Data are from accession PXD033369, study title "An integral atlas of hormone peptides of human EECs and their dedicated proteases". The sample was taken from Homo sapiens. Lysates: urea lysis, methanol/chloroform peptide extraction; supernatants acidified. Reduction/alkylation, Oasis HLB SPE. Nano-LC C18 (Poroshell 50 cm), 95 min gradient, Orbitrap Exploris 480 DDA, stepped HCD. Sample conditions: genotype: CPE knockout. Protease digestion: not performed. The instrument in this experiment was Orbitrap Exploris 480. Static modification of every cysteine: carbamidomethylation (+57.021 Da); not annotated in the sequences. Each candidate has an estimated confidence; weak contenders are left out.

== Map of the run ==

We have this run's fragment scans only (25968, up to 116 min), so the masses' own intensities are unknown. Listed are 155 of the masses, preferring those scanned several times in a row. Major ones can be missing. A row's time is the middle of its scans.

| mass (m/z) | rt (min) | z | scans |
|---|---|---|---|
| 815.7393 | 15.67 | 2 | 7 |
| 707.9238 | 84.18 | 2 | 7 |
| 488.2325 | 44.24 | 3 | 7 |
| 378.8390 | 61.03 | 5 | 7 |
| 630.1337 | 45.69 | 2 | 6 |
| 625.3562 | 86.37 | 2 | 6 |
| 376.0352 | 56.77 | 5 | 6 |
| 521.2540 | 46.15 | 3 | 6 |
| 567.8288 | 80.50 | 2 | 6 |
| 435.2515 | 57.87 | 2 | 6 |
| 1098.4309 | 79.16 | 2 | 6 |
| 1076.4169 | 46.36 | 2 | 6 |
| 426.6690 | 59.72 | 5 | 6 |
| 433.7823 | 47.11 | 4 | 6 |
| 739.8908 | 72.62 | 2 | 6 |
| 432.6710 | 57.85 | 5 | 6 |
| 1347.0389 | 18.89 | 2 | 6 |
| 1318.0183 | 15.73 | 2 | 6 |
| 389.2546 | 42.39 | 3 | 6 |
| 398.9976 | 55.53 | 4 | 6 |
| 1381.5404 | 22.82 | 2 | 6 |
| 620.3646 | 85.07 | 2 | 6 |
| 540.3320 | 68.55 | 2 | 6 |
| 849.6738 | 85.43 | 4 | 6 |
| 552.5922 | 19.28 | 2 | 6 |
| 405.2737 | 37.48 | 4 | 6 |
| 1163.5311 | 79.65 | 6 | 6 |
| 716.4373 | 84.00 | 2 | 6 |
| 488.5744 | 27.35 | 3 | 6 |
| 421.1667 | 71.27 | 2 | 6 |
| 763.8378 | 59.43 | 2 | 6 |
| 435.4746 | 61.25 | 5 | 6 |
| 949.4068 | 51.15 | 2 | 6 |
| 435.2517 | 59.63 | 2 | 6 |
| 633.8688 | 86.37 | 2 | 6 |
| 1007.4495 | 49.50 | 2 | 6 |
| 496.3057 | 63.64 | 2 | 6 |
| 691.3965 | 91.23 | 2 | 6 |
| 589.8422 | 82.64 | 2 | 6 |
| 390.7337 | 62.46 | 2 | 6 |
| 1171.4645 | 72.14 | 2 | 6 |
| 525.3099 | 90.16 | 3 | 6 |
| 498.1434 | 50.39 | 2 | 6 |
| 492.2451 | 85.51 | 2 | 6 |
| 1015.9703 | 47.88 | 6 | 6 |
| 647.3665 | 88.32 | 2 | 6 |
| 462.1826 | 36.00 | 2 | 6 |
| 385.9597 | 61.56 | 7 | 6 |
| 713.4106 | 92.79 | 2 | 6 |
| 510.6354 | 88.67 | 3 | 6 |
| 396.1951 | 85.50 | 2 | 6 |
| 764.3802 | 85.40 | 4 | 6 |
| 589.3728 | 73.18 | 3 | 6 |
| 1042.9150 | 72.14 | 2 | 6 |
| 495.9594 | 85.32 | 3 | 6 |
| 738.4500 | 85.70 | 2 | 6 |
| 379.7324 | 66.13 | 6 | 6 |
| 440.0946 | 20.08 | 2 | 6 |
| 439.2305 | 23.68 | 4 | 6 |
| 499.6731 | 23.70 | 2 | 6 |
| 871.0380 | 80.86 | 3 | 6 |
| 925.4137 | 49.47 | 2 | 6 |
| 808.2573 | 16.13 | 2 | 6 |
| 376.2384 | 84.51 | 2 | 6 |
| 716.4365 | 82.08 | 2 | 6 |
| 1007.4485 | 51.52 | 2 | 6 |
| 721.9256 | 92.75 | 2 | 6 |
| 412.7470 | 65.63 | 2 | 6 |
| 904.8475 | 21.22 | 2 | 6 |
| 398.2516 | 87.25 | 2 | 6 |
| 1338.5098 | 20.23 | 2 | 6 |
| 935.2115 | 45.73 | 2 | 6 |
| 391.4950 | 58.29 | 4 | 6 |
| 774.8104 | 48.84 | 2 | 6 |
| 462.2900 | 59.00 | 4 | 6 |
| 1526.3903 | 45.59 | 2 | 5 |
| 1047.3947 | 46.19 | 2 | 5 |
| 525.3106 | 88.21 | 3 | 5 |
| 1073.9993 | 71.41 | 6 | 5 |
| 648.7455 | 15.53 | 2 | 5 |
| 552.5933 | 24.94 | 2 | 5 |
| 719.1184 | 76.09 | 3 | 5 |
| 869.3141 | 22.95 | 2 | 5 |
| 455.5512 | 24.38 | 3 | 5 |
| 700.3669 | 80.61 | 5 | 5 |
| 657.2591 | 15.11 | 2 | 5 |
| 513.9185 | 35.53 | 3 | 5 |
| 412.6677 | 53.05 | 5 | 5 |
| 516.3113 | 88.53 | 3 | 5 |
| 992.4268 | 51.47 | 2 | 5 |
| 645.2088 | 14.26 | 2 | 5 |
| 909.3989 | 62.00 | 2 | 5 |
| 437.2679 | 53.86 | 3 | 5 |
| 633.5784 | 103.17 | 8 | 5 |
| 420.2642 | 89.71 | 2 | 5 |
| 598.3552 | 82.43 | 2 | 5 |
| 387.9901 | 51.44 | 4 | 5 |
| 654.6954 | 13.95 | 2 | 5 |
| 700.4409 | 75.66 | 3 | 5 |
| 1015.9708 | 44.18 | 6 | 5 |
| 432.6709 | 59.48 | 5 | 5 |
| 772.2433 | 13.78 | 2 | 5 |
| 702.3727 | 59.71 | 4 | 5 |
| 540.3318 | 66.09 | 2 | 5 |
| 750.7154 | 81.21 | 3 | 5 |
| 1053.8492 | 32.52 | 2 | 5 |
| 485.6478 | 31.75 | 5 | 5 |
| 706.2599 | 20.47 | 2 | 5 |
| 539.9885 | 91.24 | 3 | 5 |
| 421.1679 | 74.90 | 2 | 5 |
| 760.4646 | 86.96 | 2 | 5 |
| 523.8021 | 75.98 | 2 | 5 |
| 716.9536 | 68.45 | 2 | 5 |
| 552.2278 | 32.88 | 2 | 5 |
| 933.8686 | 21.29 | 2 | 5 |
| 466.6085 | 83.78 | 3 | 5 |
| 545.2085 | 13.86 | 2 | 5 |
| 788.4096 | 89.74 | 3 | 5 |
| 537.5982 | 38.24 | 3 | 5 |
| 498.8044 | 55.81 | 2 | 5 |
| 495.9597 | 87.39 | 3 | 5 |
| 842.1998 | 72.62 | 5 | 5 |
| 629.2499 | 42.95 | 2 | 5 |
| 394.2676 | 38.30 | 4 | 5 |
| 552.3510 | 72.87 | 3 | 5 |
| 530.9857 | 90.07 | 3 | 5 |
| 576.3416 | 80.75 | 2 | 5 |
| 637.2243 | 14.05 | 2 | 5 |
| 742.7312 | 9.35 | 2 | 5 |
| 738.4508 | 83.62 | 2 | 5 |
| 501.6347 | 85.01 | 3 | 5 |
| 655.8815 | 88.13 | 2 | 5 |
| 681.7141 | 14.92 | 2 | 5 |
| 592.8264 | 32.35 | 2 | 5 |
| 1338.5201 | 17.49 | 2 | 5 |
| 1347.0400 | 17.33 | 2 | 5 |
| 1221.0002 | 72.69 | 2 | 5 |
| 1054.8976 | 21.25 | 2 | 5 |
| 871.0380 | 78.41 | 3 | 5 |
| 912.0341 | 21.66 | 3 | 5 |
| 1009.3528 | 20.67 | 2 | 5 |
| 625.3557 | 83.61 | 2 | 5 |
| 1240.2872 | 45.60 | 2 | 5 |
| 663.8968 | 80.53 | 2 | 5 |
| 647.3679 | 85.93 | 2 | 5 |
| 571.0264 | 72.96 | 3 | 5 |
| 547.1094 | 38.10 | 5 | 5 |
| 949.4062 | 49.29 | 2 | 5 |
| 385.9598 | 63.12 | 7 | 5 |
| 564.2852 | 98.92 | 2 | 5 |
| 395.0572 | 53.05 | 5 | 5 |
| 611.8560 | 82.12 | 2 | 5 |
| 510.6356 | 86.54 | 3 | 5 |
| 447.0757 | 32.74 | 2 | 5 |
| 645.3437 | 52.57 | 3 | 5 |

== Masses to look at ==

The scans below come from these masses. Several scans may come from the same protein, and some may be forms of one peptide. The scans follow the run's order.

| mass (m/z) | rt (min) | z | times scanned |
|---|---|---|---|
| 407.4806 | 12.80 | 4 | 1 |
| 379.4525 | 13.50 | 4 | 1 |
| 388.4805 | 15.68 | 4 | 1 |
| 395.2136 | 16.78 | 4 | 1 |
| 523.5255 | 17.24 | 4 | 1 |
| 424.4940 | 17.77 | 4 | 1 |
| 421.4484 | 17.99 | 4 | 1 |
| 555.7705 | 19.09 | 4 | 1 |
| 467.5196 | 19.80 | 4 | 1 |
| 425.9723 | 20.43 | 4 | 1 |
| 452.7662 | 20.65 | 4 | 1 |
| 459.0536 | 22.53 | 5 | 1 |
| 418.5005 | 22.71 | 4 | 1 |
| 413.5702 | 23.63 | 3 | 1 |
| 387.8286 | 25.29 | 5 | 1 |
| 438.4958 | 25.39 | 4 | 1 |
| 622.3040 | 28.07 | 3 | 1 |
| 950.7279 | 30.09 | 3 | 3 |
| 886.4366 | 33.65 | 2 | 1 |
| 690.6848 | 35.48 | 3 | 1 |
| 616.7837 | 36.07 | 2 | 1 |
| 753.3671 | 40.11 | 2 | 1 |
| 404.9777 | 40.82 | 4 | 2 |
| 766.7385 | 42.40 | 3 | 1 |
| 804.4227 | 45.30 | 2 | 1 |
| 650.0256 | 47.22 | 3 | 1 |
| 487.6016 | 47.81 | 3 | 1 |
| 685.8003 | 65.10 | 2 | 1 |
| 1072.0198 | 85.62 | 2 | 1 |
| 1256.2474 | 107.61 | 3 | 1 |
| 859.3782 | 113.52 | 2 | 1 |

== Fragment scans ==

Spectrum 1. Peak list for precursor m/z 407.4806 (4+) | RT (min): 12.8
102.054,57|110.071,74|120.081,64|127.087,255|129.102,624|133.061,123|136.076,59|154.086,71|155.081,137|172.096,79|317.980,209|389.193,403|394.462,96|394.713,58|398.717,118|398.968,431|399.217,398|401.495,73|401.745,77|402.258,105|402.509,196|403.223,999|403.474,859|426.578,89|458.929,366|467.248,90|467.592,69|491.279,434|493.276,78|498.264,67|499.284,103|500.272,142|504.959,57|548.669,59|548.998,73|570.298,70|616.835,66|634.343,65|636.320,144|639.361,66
First choice: KVKFEERYKTGKN
How sure: 90%
From: Large ribosomal subunit protein eL27 (RPL27, P61353)
Peak annotations: 102.054 is immonium E, 120.081 is immonium F, 133.061 is y1, 136.076 is immonium Y, 403.223 is prec-NH3++++, 403.474 is prec-NH3++++ M+1, 467.248 is y11+++, 498.264 is y8++, 500.272 is y12+++, 636.320 is y10++

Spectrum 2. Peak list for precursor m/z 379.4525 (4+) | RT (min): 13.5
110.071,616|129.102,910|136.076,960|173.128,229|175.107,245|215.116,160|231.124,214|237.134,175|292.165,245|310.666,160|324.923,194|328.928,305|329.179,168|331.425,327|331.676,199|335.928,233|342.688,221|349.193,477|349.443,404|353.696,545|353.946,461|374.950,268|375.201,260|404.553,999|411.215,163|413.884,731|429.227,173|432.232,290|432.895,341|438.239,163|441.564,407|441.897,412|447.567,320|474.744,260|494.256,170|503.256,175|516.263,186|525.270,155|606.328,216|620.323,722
First choice: YKHVASPRYHTVG
How sure: 90%
From: Neuropeptide W (NPW, Q8N729)
Peak annotations: 110.071 is immonium H, 136.076 is immonium Y, 175.107 is y2, 215.116 is b3++, 292.165 is b2, 374.950 is prec-H2O++++, 375.201 is prec-H2O++++ M+1, 411.215 is b3-H2O, 413.884 is b10+++, 429.227 is b3, 447.567 is b11+++, 494.256 is y9++, 620.323 is b10++

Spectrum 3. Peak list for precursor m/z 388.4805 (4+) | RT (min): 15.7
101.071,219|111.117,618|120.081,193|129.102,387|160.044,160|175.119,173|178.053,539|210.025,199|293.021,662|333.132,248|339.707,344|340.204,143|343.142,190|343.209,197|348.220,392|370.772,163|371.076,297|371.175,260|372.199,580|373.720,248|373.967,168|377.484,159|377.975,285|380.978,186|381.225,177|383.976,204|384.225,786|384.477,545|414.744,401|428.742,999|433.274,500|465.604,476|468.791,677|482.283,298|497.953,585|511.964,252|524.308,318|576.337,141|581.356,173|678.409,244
First choice: RRSSQAGIPVRAPR
How sure: 99%
From: Neuropeptide W (NPW, Q8N729)
Peak annotations: 101.071 is immonium Q, 175.119 is y1, 339.707 is y6-NH3++, 343.209 is y3, 348.220 is y6++, 372.199 is b7++, 383.976 is prec-H2O++++, 384.225 is prec-NH3++++, 384.477 is prec-NH3++++ M+1, 428.742 is b8++, 433.274 is y8++, 465.604 is y13+++, 468.791 is y9++, 482.283 is y4-NH3, 524.308 is y10-NH3++, 576.337 is y11++, 581.356 is y5-NH3, 678.409 is y6-NH3

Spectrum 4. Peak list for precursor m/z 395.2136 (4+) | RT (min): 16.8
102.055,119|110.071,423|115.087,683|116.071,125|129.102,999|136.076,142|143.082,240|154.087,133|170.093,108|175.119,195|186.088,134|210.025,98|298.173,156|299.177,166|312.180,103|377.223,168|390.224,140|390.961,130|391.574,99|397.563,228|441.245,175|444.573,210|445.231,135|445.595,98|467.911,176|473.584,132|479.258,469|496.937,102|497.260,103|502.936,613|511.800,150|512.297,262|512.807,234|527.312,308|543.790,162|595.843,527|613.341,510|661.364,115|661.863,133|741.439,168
First choice: AANMHAQIKTSLHR
How sure: 99%
From: Growth/differentiation factor 15 (GDF15, Q99988)
Peak annotations: 110.071 is immonium H, 115.087 is a2, 143.082 is b2, 175.119 is y1, 186.088 is AN internal, 298.173 is y5-H2O++, 312.180 is y2, 390.961 is prec-NH3++++, 397.563 is y10+++, 441.245 is y11+++, 479.258 is y12+++, 502.936 is y13+++, 512.297 is y4, 527.312 is y9++, 595.843 is y10++, 613.341 is y5, 661.364 is y11++, 661.863 is y11++ M+1, 741.439 is y6

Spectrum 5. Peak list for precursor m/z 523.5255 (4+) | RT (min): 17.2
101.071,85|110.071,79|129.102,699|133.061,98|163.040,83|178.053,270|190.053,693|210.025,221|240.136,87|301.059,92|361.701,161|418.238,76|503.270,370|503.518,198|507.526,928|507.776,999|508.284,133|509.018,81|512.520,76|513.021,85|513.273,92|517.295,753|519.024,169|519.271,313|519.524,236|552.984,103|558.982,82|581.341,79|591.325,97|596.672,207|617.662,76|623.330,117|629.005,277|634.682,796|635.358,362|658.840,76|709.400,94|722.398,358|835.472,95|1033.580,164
First choice: (+42.01)-M(+15.99)NNQKQQKPTLSGQRFK
How sure: 99%
From: eIF5-mimic protein 2 (BZW1, Q7L1Q6)
Peak annotations: 101.071 is immonium Q, 129.102 is y1-H2O, 190.053 is b1, 361.701 is y6++, 418.238 is y7++, 507.526 is prec-CH4SO++++, 507.776 is prec-CH4SO++++ M+1, 508.284 is y9-H2O++, 517.295 is y9++, 519.024 is prec-H2O++++, 519.271 is prec-NH3++++, 519.524 is prec-NH3++++ M+1, 581.341 is y10++, 596.672 is y15+++, 634.682 is y16+++, 635.358 is y5, 709.400 is y12++, 722.398 is y6, 835.472 is y7, 1033.580 is y9

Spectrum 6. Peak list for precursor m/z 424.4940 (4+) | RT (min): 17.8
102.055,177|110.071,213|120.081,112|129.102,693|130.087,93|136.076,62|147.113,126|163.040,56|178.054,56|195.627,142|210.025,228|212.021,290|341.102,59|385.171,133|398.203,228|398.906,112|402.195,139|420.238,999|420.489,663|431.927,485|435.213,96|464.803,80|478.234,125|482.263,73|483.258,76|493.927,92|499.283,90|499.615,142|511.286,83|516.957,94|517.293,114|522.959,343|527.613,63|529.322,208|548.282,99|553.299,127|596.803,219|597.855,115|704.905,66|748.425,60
First choice: KASDVHEVRKVLGEK
How sure: 99%
From: Pyruvate kinase PKM (PKM, P14618)
Peak annotations: 102.055 is immonium E, 110.071 is immonium H, 129.102 is y1-H2O, 130.087 is y1-NH3, 147.113 is y1, 385.171 is b4-NH3, 398.906 is y10+++, 402.195 is b4, 420.238 is prec-NH3++++, 420.489 is prec-NH3++++ M+1, 431.927 is y11+++, 464.803 is y8++, 483.258 is b5-H2O, 499.283 is y13+++, 499.615 is y13+++ M+1, 516.957 is b14+++, 517.293 is b14+++ M+1, 522.959 is y14+++, 529.322 is y9++, 597.855 is y10++, 704.905 is y12++, 748.425 is y13++

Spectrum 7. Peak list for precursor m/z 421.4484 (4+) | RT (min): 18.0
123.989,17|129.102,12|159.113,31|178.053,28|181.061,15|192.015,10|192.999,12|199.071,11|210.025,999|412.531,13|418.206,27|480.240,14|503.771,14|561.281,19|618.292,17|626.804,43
First choice: EDSVMDHHFRKPAN
How sure: 90%
From: SERPINE1 mRNA-binding protein 1 (SERBP1, Q8NC51)
Peak annotations: 418.206 is y10+++, 480.240 is y12+++, 503.771 is y8++, 561.281 is y9++, 618.292 is y10-NH3++, 626.804 is y10++

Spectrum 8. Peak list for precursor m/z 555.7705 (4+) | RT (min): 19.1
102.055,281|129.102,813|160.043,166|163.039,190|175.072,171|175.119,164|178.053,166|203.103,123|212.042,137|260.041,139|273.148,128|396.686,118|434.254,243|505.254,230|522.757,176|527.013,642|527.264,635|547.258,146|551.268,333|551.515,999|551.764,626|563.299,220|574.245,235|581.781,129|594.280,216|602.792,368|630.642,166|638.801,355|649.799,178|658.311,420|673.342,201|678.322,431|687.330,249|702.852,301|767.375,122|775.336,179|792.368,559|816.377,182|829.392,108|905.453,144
First choice: DSKENIEKNEQINDEMKR
How sure: 99%
From: Secretogranin-2 (SCG2, P13521)
Peak annotations: 102.055 is immonium E, 175.072 is a2, 175.119 is y1, 273.148 is y4-H2O++, 396.686 is y6++, 434.254 is y3, 505.254 is y16++++, 527.013 is y17++++, 527.264 is y17++++ M+1, 551.268 is prec-H2O++++, 551.515 is prec-NH3++++, 551.764 is prec-NH3++++ M+1, 563.299 is y4, 574.245 is b5, 581.781 is y9++, 594.280 is b10++, 630.642 is y15+++, 638.801 is y10++, 649.799 is b11-NH3++, 658.311 is b11++, 673.342 is y16+++, 678.322 is y5, 687.330 is b6, 702.852 is y11++, 767.375 is y12++, 775.336 is y6-NH3, 792.368 is y6, 816.377 is b7, 829.392 is b14++, 905.453 is y7

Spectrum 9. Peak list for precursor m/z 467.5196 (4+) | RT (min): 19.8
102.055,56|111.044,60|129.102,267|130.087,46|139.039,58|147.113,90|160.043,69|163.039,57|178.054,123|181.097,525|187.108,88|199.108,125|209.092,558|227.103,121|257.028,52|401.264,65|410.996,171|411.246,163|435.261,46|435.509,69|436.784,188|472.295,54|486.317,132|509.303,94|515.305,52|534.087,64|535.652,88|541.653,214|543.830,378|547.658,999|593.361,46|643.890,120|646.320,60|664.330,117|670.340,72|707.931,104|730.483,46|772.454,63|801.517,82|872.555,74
First choice: EPPEKTVDVAAEKKVVK
How sure: 99%
From: SAP domain-containing ribonucleoprotein (SARNP, P82979)
Peak annotations: 102.055 is a1, 129.102 is y1-H2O, 130.087 is y1-NH3, 147.113 is y1, 199.108 is a2, 209.092 is b2-H2O, 227.103 is b2, 401.264 is y7++, 410.996 is y15++++, 411.246 is y15++++ M+1, 435.261 is y16++++, 435.509 is y16++++ M+1, 436.784 is y8++, 472.295 is y13+++, 486.317 is y9++, 515.305 is y14+++, 543.830 is y10++, 547.658 is y15+++, 593.361 is y11++, 643.890 is y12++, 664.330 is b6-H2O, 670.340 is PEKTVD internal, 707.931 is y13++, 730.483 is y6, 772.454 is y14++, 801.517 is y7, 872.555 is y8

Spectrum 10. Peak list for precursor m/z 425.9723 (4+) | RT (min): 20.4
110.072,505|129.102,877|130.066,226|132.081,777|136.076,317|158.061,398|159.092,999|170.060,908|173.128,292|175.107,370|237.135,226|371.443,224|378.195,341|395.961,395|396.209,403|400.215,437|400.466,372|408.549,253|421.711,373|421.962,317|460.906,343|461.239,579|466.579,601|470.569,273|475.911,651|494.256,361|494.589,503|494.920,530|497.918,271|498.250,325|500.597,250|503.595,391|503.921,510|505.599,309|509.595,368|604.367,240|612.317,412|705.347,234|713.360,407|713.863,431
Against scan 2, the neutral mass is about 186.08 Da heavier. Shared peaks include scan 2's y2 and y9++. Moved by the same mass, divided by the ion's charge: scan 2's b10++ to 713.360 (b11++ here), b10+++ to 475.911 (b11+++ here), b11+++ to 509.595 (b12+++ here).
First choice: WYKHVASPRYHTVG
How sure: 90%
From: Neuropeptide W (NPW, Q8N729)
Peak annotations: 110.072 is immonium H, 136.076 is immonium Y, 159.092 is immonium W, 175.107 is y2, 408.549 is y11+++, 421.711 is prec-NH3++++, 421.962 is prec-NH3++++ M+1, 475.911 is b11+++, 494.256 is y9++, 505.599 is y13+++, 509.595 is b12+++, 612.317 is y11++, 713.360 is b11++, 713.863 is b11++ M+1

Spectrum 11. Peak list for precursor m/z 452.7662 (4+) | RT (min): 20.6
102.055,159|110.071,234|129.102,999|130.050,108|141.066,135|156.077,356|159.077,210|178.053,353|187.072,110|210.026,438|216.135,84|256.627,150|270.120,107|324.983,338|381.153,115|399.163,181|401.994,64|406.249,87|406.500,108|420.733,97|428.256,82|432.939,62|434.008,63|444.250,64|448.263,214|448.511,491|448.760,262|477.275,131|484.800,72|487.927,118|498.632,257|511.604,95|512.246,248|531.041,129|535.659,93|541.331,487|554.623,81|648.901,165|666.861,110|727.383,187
First choice: GEKGKNIKIISKIENH
How sure: 99%
From: Pyruvate kinase PKM (PKM, P14618)
Peak annotations: 102.055 is immonium E, 110.071 is immonium H, 156.077 is y1, 159.077 is a2, 187.072 is b2, 216.135 is SK internal, 256.627 is y4++, 270.120 is y2, 381.153 is y3-H2O, 399.163 is y3, 406.249 is y14++++, 406.500 is y14++++ M+1, 420.733 is y7++, 428.256 is b8++, 432.939 is b12+++, 448.263 is prec-H2O++++, 448.511 is prec-NH3++++, 448.760 is prec-NH3++++ M+1, 477.275 is y8++, 484.800 is b9++, 498.632 is y13+++, 512.246 is y4, 648.901 is b12++

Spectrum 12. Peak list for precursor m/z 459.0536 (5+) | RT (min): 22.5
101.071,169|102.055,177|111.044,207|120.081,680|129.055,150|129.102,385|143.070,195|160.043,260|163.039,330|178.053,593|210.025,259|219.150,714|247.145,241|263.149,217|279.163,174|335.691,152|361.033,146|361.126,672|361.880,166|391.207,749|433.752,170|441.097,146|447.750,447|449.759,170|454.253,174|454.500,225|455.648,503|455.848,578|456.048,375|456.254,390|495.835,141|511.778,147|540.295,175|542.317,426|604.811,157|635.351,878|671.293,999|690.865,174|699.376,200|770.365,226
First choice: RRPDQQLQGEGKIIDRRPE
How sure: 90%
From: SERPINE1 mRNA-binding protein 1 (SERBP1, Q8NC51)
Peak annotations: 101.071 is immonium Q, 102.055 is immonium E, 263.149 is b4++, 279.163 is y4++, 361.880 is y9+++, 391.207 is b6++, 447.750 is b7++, 449.759 is y7++, 455.648 is prec-NH3^5, 455.848 is prec-NH3^5 M+1, 456.048 is prec-NH3^5 M+2, 511.778 is b8++, 542.317 is y9++, 604.811 is b10++, 635.351 is y11++, 690.865 is y12-NH3++, 699.376 is y12++

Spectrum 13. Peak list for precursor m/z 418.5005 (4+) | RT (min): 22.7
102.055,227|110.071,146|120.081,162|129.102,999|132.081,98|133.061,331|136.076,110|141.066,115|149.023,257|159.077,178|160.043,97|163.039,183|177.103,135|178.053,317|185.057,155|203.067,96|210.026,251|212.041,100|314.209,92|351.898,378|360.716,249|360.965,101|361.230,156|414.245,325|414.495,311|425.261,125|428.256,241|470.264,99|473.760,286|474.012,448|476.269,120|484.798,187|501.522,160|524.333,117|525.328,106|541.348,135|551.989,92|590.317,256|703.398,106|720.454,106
Relative to scan 11, the neutral mass is about 137.06 Da lighter. Shared peaks include that scan's b8++ and b9++. Moved by the same mass: that scan's y2 to 133.061 (y1 here).
First choice: GEKGKNIKIISKIEN
How sure: 90%
From: Pyruvate kinase PKM (PKM, P14618)
Peak annotations: 102.055 is immonium E, 133.061 is y1, 159.077 is a2, 314.209 is IIS internal, 361.230 is b10+++, 414.245 is prec-NH3++++, 414.495 is prec-NH3++++ M+1, 428.256 is b8++, 484.798 is b9++, 590.317 is y5, 703.398 is y6

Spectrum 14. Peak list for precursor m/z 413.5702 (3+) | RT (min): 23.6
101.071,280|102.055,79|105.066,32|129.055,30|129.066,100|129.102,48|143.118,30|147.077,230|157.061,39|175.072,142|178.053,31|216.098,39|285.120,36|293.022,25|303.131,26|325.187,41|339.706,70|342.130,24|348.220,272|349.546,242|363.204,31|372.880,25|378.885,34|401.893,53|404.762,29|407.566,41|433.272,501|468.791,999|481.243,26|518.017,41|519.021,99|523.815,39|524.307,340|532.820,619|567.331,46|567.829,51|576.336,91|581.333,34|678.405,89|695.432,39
Relative to scan 3, this peptide measures about 312.20 Da lighter. The peaks in common include that scan's y6++, y8++, y9++ and y11++.
First choice: SSQAGIPVRAPR
How sure: 99%
From: Neuropeptide W (NPW, Q8N729)
Peak annotations: 101.071 is immonium Q, 129.066 is AG internal, 147.077 is a2, 157.061 is b2-H2O, 175.072 is b2, 216.098 is SQ internal, 285.120 is b3-H2O, 303.131 is b3, 339.706 is y6-NH3++, 348.220 is y6++, 404.762 is y7++, 407.566 is prec-H2O+++, 433.272 is y8++, 468.791 is y9++, 524.307 is y10-NH3++, 532.820 is y10++, 567.331 is y11-H2O++, 567.829 is y11-NH3++, 576.336 is y11++, 678.405 is y6-NH3, 695.432 is y6

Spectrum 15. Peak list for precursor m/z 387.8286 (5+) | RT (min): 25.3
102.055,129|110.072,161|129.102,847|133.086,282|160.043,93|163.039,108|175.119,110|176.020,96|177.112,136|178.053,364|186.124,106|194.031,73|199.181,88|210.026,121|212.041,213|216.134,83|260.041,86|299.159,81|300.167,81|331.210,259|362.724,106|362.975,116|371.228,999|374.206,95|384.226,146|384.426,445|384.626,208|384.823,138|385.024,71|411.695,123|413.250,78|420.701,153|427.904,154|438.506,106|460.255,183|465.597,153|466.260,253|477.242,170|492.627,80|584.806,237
First choice: GKNIKIISKIENHEGVR
How sure: 99%
From: Pyruvate kinase PKM (PKM, P14618)
Peak annotations: 102.055 is immonium E, 110.072 is immonium H, 175.119 is y1, 186.124 is b2, 299.159 is y5++, 300.167 is b3, 331.210 is y3, 371.228 is KIE internal, 384.226 is prec-H2O^5, 384.426 is prec-NH3^5, 384.626 is prec-NH3^5 M+1, 384.823 is prec-NH3^5 M+2, 385.024 is prec-NH3^5 M+3, 411.695 is y7-H2O++, 413.250 is b4, 420.701 is y7++, 427.904 is y11+++, 460.255 is y4, 465.597 is y12+++, 477.242 is y8++, 492.627 is b13+++, 584.806 is y10++

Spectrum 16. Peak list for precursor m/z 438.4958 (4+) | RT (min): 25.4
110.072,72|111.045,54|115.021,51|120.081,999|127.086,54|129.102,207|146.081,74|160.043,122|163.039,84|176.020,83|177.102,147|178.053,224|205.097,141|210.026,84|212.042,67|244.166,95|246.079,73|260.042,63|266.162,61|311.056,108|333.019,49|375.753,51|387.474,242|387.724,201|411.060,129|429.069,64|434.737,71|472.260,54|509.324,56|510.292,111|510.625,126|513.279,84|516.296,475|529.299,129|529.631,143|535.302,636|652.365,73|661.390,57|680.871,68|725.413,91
First choice: FGPEGRLEDKLHKPK
How sure: 90%
From: Endothelial lipase (LIPG, Q9Y5X9)
Peak annotations: 110.072 is immonium H, 120.081 is immonium F, 129.102 is y1-H2O, 177.102 is a2, 205.097 is b2, 244.166 is y2, 266.162 is HK internal, 375.753 is y6++, 387.474 is y13++++, 387.724 is y13++++ M+1, 509.324 is y4, 516.296 is y13+++, 535.302 is y14+++, 725.413 is y12++

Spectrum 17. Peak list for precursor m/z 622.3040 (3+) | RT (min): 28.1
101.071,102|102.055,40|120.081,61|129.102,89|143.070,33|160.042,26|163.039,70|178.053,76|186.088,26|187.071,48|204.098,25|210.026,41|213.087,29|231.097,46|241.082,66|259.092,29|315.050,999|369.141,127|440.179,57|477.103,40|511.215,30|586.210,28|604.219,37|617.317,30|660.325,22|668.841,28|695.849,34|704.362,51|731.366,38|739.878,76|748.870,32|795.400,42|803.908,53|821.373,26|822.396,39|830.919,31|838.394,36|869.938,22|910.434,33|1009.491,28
First choice: EEQAAAEKAVTKEEFQG
How sure: 90%
From: Small ribosomal subunit protein uS2B (RPSA2, A0A8I5KQE6) (or a close relative)
Peak annotations: 101.071 is immonium Q, 102.055 is a1, 120.081 is immonium F, 186.088 is y2-H2O, 187.071 is y2-NH3, 204.098 is y2, 231.097 is a2, 241.082 is b2-H2O, 259.092 is b2, 369.141 is b3-H2O, 440.179 is b4-H2O, 511.215 is b5-H2O, 660.325 is y12-NH3++, 668.841 is y12++, 695.849 is y13-NH3++, 704.362 is y13++, 731.366 is y14-NH3++, 739.878 is y14++, 748.870 is b14-H2O++, 795.400 is y15-NH3++, 803.908 is y15++, 821.373 is y7-NH3, 822.396 is b15-H2O++, 838.394 is y7, 910.434 is b9-H2O, 1009.491 is b10-H2O

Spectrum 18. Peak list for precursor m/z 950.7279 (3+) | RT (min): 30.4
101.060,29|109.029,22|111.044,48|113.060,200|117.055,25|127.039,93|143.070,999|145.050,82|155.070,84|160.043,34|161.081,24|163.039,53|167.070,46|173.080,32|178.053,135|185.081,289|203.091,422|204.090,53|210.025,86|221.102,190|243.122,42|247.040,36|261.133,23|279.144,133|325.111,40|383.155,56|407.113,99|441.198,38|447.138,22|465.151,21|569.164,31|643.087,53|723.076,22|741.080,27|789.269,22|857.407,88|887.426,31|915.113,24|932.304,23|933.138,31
First choice: none found

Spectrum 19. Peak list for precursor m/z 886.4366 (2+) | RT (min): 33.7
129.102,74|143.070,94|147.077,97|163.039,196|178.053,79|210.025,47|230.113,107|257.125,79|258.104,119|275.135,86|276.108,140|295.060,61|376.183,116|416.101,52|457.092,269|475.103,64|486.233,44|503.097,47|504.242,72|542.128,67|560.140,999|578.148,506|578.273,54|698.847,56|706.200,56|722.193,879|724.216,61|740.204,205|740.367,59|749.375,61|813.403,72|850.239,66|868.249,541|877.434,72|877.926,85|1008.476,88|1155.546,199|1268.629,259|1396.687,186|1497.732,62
First choice: (+42.01)-SKPHSEAGTAFIQTQQ
How sure: 90%
From: Pyruvate kinase PKM (PKM, P14618)
Peak annotations: 147.077 is y1, 230.113 is AGT internal, 257.125 is y2-H2O, 275.135 is y2, 376.183 is y3, 486.233 is y4-H2O, 504.242 is y4, 578.273 is b11++, 698.847 is b13++, 740.367 is b14-H2O++, 749.375 is b14++, 813.403 is b15++, 877.434 is prec-H2O++, 877.926 is prec-NH3++, 1008.476 is b10, 1155.546 is b11, 1268.629 is b12, 1396.687 is b13, 1497.732 is b14

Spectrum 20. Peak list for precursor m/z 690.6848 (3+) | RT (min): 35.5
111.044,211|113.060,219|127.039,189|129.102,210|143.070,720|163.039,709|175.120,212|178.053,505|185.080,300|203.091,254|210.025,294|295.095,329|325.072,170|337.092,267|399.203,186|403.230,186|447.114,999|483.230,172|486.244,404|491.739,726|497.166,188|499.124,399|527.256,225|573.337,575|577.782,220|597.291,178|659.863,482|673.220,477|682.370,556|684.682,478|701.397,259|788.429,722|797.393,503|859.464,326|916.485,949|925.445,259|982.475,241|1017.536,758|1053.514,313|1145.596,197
First choice: RNQSPVDQGATGASQGLLDR
How sure: 99%
From: Syndecan-1 (SDC1, P18827)
Peak annotations: 175.120 is y1, 403.230 is y3, 483.230 is b9-NH3++, 486.244 is b4, 491.739 is b9++, 527.256 is b10++, 573.337 is y5, 577.782 is b11++, 597.291 is b12-H2O++, 682.370 is b6, 684.682 is prec-H2O+++, 701.397 is y6, 788.429 is y7, 797.393 is b7, 859.464 is y8, 916.485 is y9, 925.445 is b8, 982.475 is b9, 1017.536 is y10, 1053.514 is b10, 1145.596 is y12

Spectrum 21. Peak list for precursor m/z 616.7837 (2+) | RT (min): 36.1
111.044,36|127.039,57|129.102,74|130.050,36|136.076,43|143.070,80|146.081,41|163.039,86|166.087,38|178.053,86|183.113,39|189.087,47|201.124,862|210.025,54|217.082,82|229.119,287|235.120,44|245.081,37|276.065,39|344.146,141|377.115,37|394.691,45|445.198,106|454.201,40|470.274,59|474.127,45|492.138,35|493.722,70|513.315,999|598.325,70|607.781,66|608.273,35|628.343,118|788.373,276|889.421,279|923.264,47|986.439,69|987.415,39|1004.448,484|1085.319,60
First choice: DLDTCDPRQL
How sure: 99%
From: Mesothelin (MSLN, Q13421)
Peak annotations: 189.087 is DT-CO internal, 201.124 is a2, 217.082 is DT internal, 229.119 is b2, 276.065 is CD internal, 344.146 is b3, 377.115 is DTC internal, 394.691 is y6++, 445.198 is b4, 492.138 is DTCD internal, 493.722 is y8-H2O++, 513.315 is y4, 607.781 is prec-H2O++, 608.273 is prec-NH3++, 628.343 is y5, 788.373 is y6, 889.421 is y7, 986.439 is y8-H2O, 987.415 is y8-NH3, 1004.448 is y8

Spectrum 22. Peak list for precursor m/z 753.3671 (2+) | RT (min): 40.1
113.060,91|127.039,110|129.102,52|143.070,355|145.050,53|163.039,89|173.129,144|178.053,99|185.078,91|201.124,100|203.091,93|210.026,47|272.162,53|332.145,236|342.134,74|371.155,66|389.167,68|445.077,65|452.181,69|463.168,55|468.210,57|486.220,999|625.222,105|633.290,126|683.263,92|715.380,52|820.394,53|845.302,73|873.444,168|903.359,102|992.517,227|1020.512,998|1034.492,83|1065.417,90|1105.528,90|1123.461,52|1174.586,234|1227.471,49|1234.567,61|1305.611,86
First choice: SLAEASRASFPGPSE
How sure: 99%
From: Growth/differentiation factor 15 (GDF15, Q99988)
Peak annotations: 173.129 is a2, 201.124 is b2, 272.162 is b3, 332.145 is y3, 371.155 is y4-H2O, 389.167 is y4, 468.210 is y5-H2O, 486.220 is y5, 633.290 is y6, 715.380 is b7, 873.444 is b9, 992.517 is a10, 1020.512 is b10, 1034.492 is y10, 1105.528 is y11, 1174.586 is b12, 1234.567 is y12, 1305.611 is y13

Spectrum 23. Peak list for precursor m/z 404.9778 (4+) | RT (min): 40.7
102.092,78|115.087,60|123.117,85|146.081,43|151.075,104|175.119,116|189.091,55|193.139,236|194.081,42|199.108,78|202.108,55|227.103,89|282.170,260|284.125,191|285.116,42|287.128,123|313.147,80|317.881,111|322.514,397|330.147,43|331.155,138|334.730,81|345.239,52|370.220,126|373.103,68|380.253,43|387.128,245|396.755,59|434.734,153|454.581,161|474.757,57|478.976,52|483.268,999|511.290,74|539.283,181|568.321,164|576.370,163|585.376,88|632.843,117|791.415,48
First choice: AALPEGLPEASRLHR
How sure: 99%
From: Growth/differentiation factor 15 (GDF15, Q99988)
Peak annotations: 115.087 is a2, 175.119 is y1, 199.108 is PE-CO internal, 227.103 is PE internal, 284.125 is PEG internal, 322.514 is y8+++, 370.220 is y6++, 454.581 is y12+++, 474.757 is y8-NH3++, 483.268 is y8++, 511.290 is a6, 539.283 is b6, 568.321 is y10++, 632.843 is y11++

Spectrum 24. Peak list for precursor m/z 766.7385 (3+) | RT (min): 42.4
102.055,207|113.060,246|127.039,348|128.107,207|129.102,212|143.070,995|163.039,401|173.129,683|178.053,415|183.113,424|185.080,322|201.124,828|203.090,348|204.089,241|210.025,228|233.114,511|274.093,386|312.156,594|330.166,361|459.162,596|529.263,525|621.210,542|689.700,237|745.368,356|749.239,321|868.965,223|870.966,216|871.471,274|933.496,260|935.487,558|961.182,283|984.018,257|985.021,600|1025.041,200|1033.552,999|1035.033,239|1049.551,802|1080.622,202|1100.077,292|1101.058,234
First choice: VTEVENGGSLGSKKGVNLPGAAVD
How sure: 90%
From: Pyruvate kinase PKM (PKM, P14618)
Peak annotations: 102.055 is immonium E, 173.129 is a2, 183.113 is b2-H2O, 201.124 is b2, 233.114 is y2, 312.156 is b3-H2O, 330.166 is b3, 529.263 is y6, 870.966 is y19++, 871.471 is y19++ M+1, 935.487 is y20++, 985.021 is y21++, 1025.041 is b22-NH3++, 1033.552 is b22++, 1049.551 is y22++, 1100.077 is y23++

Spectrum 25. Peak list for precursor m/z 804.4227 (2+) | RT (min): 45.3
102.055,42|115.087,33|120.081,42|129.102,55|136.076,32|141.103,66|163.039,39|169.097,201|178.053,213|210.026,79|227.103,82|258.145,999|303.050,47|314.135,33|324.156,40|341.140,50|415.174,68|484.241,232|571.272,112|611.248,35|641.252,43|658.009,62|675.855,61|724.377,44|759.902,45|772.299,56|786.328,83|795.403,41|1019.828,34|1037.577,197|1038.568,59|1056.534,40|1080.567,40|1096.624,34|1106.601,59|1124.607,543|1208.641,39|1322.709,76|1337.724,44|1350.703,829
First choice: AAAGPLARDTLSPEPAA
How sure: 90%
From: Neuropeptide W (NPW, Q8N729)
Peak annotations: 102.055 is immonium E, 115.087 is a2, 141.103 is PA-CO internal, 169.097 is PA internal, 227.103 is PE internal, 258.145 is y3, 314.135 is SPE internal, 324.156 is PEP internal, 484.241 is y5, 571.272 is y6, 675.855 is b14++, 724.377 is b15++, 759.902 is b16++, 1037.577 is b11, 1056.534 is y10, 1106.601 is b12-H2O, 1124.607 is b12, 1322.709 is a14, 1350.703 is b14

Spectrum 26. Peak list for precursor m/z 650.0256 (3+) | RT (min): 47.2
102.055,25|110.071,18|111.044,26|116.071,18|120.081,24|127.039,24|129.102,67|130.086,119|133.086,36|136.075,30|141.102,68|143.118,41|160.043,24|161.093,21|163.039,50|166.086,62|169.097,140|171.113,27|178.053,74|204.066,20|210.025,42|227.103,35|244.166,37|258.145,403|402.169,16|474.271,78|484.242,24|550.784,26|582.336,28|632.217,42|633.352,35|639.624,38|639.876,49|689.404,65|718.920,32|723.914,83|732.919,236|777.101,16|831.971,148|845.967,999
Relative to scan 25, this peptide measures about 340.22 Da heavier. Recurring here: that scan's y3 and y5. Shifted by that mass, divided by the ion's charge: that scan's b14++ to 845.967 (b17++ here).
First choice: ALRAAAGPLARDTLSPEPAA
How sure: 90%
From: Neuropeptide W (NPW, Q8N729)
Peak annotations: 102.055 is immonium E, 141.102 is PA-CO internal, 161.093 is y2, 169.097 is PA internal, 227.103 is PE internal, 258.145 is y3, 484.242 is y5, 582.336 is b12++, 689.404 is b14++, 723.914 is b15-H2O++, 732.919 is b15++, 845.967 is b17++

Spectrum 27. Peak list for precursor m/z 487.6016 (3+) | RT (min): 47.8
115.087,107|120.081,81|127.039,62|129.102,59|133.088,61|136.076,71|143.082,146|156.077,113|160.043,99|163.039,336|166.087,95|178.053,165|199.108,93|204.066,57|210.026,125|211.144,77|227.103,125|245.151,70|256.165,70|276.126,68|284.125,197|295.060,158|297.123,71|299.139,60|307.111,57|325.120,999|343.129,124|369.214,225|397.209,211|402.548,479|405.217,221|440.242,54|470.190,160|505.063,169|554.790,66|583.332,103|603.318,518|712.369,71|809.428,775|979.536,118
Compared with scan 23, this peptide measures about 156.10 Da lighter. Moved by the same mass, divided by the ion's charge: scan 23's y8++ to 405.217 (y7++ here), y11++ to 554.790 (y10++ here), y12+++ to 402.548 (y11+++ here).
First choice: AALPEGLPEASRLH
How sure: 99%
From: Growth/differentiation factor 15 (GDF15, Q99988)
Peak annotations: 115.087 is a2, 143.082 is b2, 156.077 is y1, 256.165 is b3, 284.125 is PEG internal, 397.209 is LPEG internal, 402.548 is y11+++, 405.217 is y7++, 440.242 is y12+++, 554.790 is y10++, 583.332 is y5, 603.318 is y11++, 712.369 is y6, 809.428 is y7, 979.536 is y9

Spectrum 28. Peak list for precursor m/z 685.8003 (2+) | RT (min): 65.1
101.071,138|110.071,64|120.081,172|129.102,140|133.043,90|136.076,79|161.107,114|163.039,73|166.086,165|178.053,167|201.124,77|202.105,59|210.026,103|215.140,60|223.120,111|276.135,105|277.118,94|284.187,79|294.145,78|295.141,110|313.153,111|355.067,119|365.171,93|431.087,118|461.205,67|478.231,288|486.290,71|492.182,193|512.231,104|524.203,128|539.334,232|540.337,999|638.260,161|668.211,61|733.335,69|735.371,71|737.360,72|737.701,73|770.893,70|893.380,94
First choice: VTMCIGACPSQF
How sure: 90%
From: Growth/differentiation factor 15 (GDF15, Q99988)
Peak annotations: 101.071 is immonium Q, 120.081 is immonium F, 133.043 is immonium C(cam), 166.086 is y1, 201.124 is b2, 276.135 is y2-H2O, 277.118 is y2-NH3, 294.145 is y2, 295.141 is PSQ-H2O internal, 313.153 is PSQ internal, 461.205 is y4-NH3, 478.231 is y4, 638.260 is y5, 733.335 is b7

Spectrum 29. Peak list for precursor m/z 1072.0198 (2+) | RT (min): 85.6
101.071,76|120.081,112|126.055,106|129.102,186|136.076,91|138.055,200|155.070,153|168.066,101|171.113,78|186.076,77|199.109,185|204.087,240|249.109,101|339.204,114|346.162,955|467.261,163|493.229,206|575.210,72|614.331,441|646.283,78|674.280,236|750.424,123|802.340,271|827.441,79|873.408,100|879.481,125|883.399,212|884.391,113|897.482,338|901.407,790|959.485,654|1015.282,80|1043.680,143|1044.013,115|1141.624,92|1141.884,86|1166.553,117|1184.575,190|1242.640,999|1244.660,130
First choice: DWSEGVQVPSVPIQQFPTE
How sure: 90%
From: Small ribosomal subunit protein uS2B (RPSA2, A0A8I5KQE6) (or a close relative)
Peak annotations: 101.071 is immonium Q, 120.081 is immonium F, 171.113 is PT-CO internal, 199.109 is PT internal, 249.109 is y2, 339.204 is PIQ internal, 346.162 is y3, 467.261 is PIQQ internal, 493.229 is y4, 575.210 is b5, 614.331 is PIQQF internal, 646.283 is a6, 674.280 is b6, 802.340 is b7, 873.408 is a8, 883.399 is b8-H2O, 901.407 is b8, 959.485 is y8, 1166.553 is b11-H2O, 1242.640 is y11

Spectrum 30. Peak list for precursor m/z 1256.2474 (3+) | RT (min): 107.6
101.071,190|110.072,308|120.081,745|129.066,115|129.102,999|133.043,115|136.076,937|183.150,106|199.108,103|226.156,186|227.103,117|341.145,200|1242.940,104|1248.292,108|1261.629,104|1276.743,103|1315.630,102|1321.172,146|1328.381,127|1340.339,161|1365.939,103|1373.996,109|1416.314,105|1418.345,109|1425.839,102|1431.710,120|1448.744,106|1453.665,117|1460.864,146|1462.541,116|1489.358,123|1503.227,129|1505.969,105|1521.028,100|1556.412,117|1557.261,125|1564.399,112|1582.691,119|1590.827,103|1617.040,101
First choice: no confident match

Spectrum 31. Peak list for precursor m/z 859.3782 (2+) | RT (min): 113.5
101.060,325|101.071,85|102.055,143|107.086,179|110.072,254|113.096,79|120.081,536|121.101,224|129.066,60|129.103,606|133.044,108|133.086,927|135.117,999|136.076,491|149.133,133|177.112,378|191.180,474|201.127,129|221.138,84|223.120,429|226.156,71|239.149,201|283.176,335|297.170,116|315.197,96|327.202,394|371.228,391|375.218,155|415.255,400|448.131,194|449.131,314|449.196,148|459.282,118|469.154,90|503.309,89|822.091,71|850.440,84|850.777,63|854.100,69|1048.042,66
First choice: no confident match

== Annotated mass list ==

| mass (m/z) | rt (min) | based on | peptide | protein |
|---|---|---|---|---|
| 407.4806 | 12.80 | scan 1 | KVKFEERYKTGKN | RPL27 |
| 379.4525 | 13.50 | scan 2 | YKHVASPRYHTVG | NPW |
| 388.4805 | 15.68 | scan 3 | RRSSQAGIPVRAPR | NPW |
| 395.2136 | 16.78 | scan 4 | AANMHAQIKTSLHR | GDF15 |
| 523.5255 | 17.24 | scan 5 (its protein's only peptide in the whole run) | (+42.01)-M(+15.99)NNQKQQKPTLSGQRFK | BZW1 (rests on one peptide) |
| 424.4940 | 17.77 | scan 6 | KASDVHEVRKVLGEK | PKM |
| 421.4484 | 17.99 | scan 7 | EDSVMDHHFRKPAN | SERBP1 |
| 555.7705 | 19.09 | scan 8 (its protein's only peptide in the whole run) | DSKENIEKNEQINDEMKR | SCG2 (rests on one peptide) |
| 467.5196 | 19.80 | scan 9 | EPPEKTVDVAAEKKVVK | SARNP |
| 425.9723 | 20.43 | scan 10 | WYKHVASPRYHTVG | NPW |
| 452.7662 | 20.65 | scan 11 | GEKGKNIKIISKIENH | PKM |
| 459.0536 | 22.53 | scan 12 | RRPDQQLQGEGKIIDRRPE | SERBP1 |
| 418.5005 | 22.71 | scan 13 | GEKGKNIKIISKIEN | PKM |
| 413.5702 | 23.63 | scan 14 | SSQAGIPVRAPR | NPW |
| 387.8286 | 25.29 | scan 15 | GKNIKIISKIENHEGVR | PKM |
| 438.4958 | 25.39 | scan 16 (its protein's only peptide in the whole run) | FGPEGRLEDKLHKPK | LIPG (rests on one peptide) |
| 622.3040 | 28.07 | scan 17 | EEQAAAEKAVTKEEFQG | RPSA2 (or a close relative) |
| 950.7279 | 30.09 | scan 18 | unassigned | - |
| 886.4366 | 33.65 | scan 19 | (+42.01)-SKPHSEAGTAFIQTQQ | PKM |
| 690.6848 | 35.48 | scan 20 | RNQSPVDQGATGASQGLLDR | SDC1 |
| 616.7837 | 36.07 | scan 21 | DLDTCDPRQL | MSLN |
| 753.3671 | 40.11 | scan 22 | SLAEASRASFPGPSE | GDF15 |
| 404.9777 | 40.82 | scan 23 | AALPEGLPEASRLHR | GDF15 |
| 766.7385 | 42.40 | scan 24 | VTEVENGGSLGSKKGVNLPGAAVD | PKM |
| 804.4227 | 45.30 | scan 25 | AAAGPLARDTLSPEPAA | NPW |
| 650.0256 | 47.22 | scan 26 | ALRAAAGPLARDTLSPEPAA | NPW |
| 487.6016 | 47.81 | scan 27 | AALPEGLPEASRLH | GDF15 |
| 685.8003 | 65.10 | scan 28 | VTMCIGACPSQF | GDF15 |
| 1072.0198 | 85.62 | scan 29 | DWSEGVQVPSVPIQQFPTE | RPSA2 (or a close relative) |
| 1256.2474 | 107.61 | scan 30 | unassigned | - |
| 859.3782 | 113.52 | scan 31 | unassigned | - |

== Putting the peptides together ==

- Scans 2, 3, 10, 14, 25 and 26: 6 peptides of Neuropeptide W (NPW, Q8N729). These scans cover residues 33-46, 65-84 and 103-116 of its 165 residues.
- Scans 4, 22, 23, 27 and 28: 5 peptides of Growth/differentiation factor 15 (GDF15, Q99988). These scans cover residues 31-45, 108-122, 237-248 and 250-263 of its 308 residues.
- Scans 6, 11, 13, 15, 19 and 24: 6 peptides of Pyruvate kinase PKM (PKM, P14618). These scans cover residues 2-17, 194-217 and 247-278 of its 531 residues.
- Scans 7 and 12: 2 peptides of SERPINE1 mRNA-binding protein 1 (SERBP1, Q8NC51). These scans cover residues 111-129 and 336-349 of its 408 residues.
- Scans 17 and 29: 2 peptides of Small ribosomal subunit protein uS2B (RPSA2, A0A8I5KQE6). These scans cover residues 213-229 and 247-265 of its 295 residues. Each could also come from a close relative.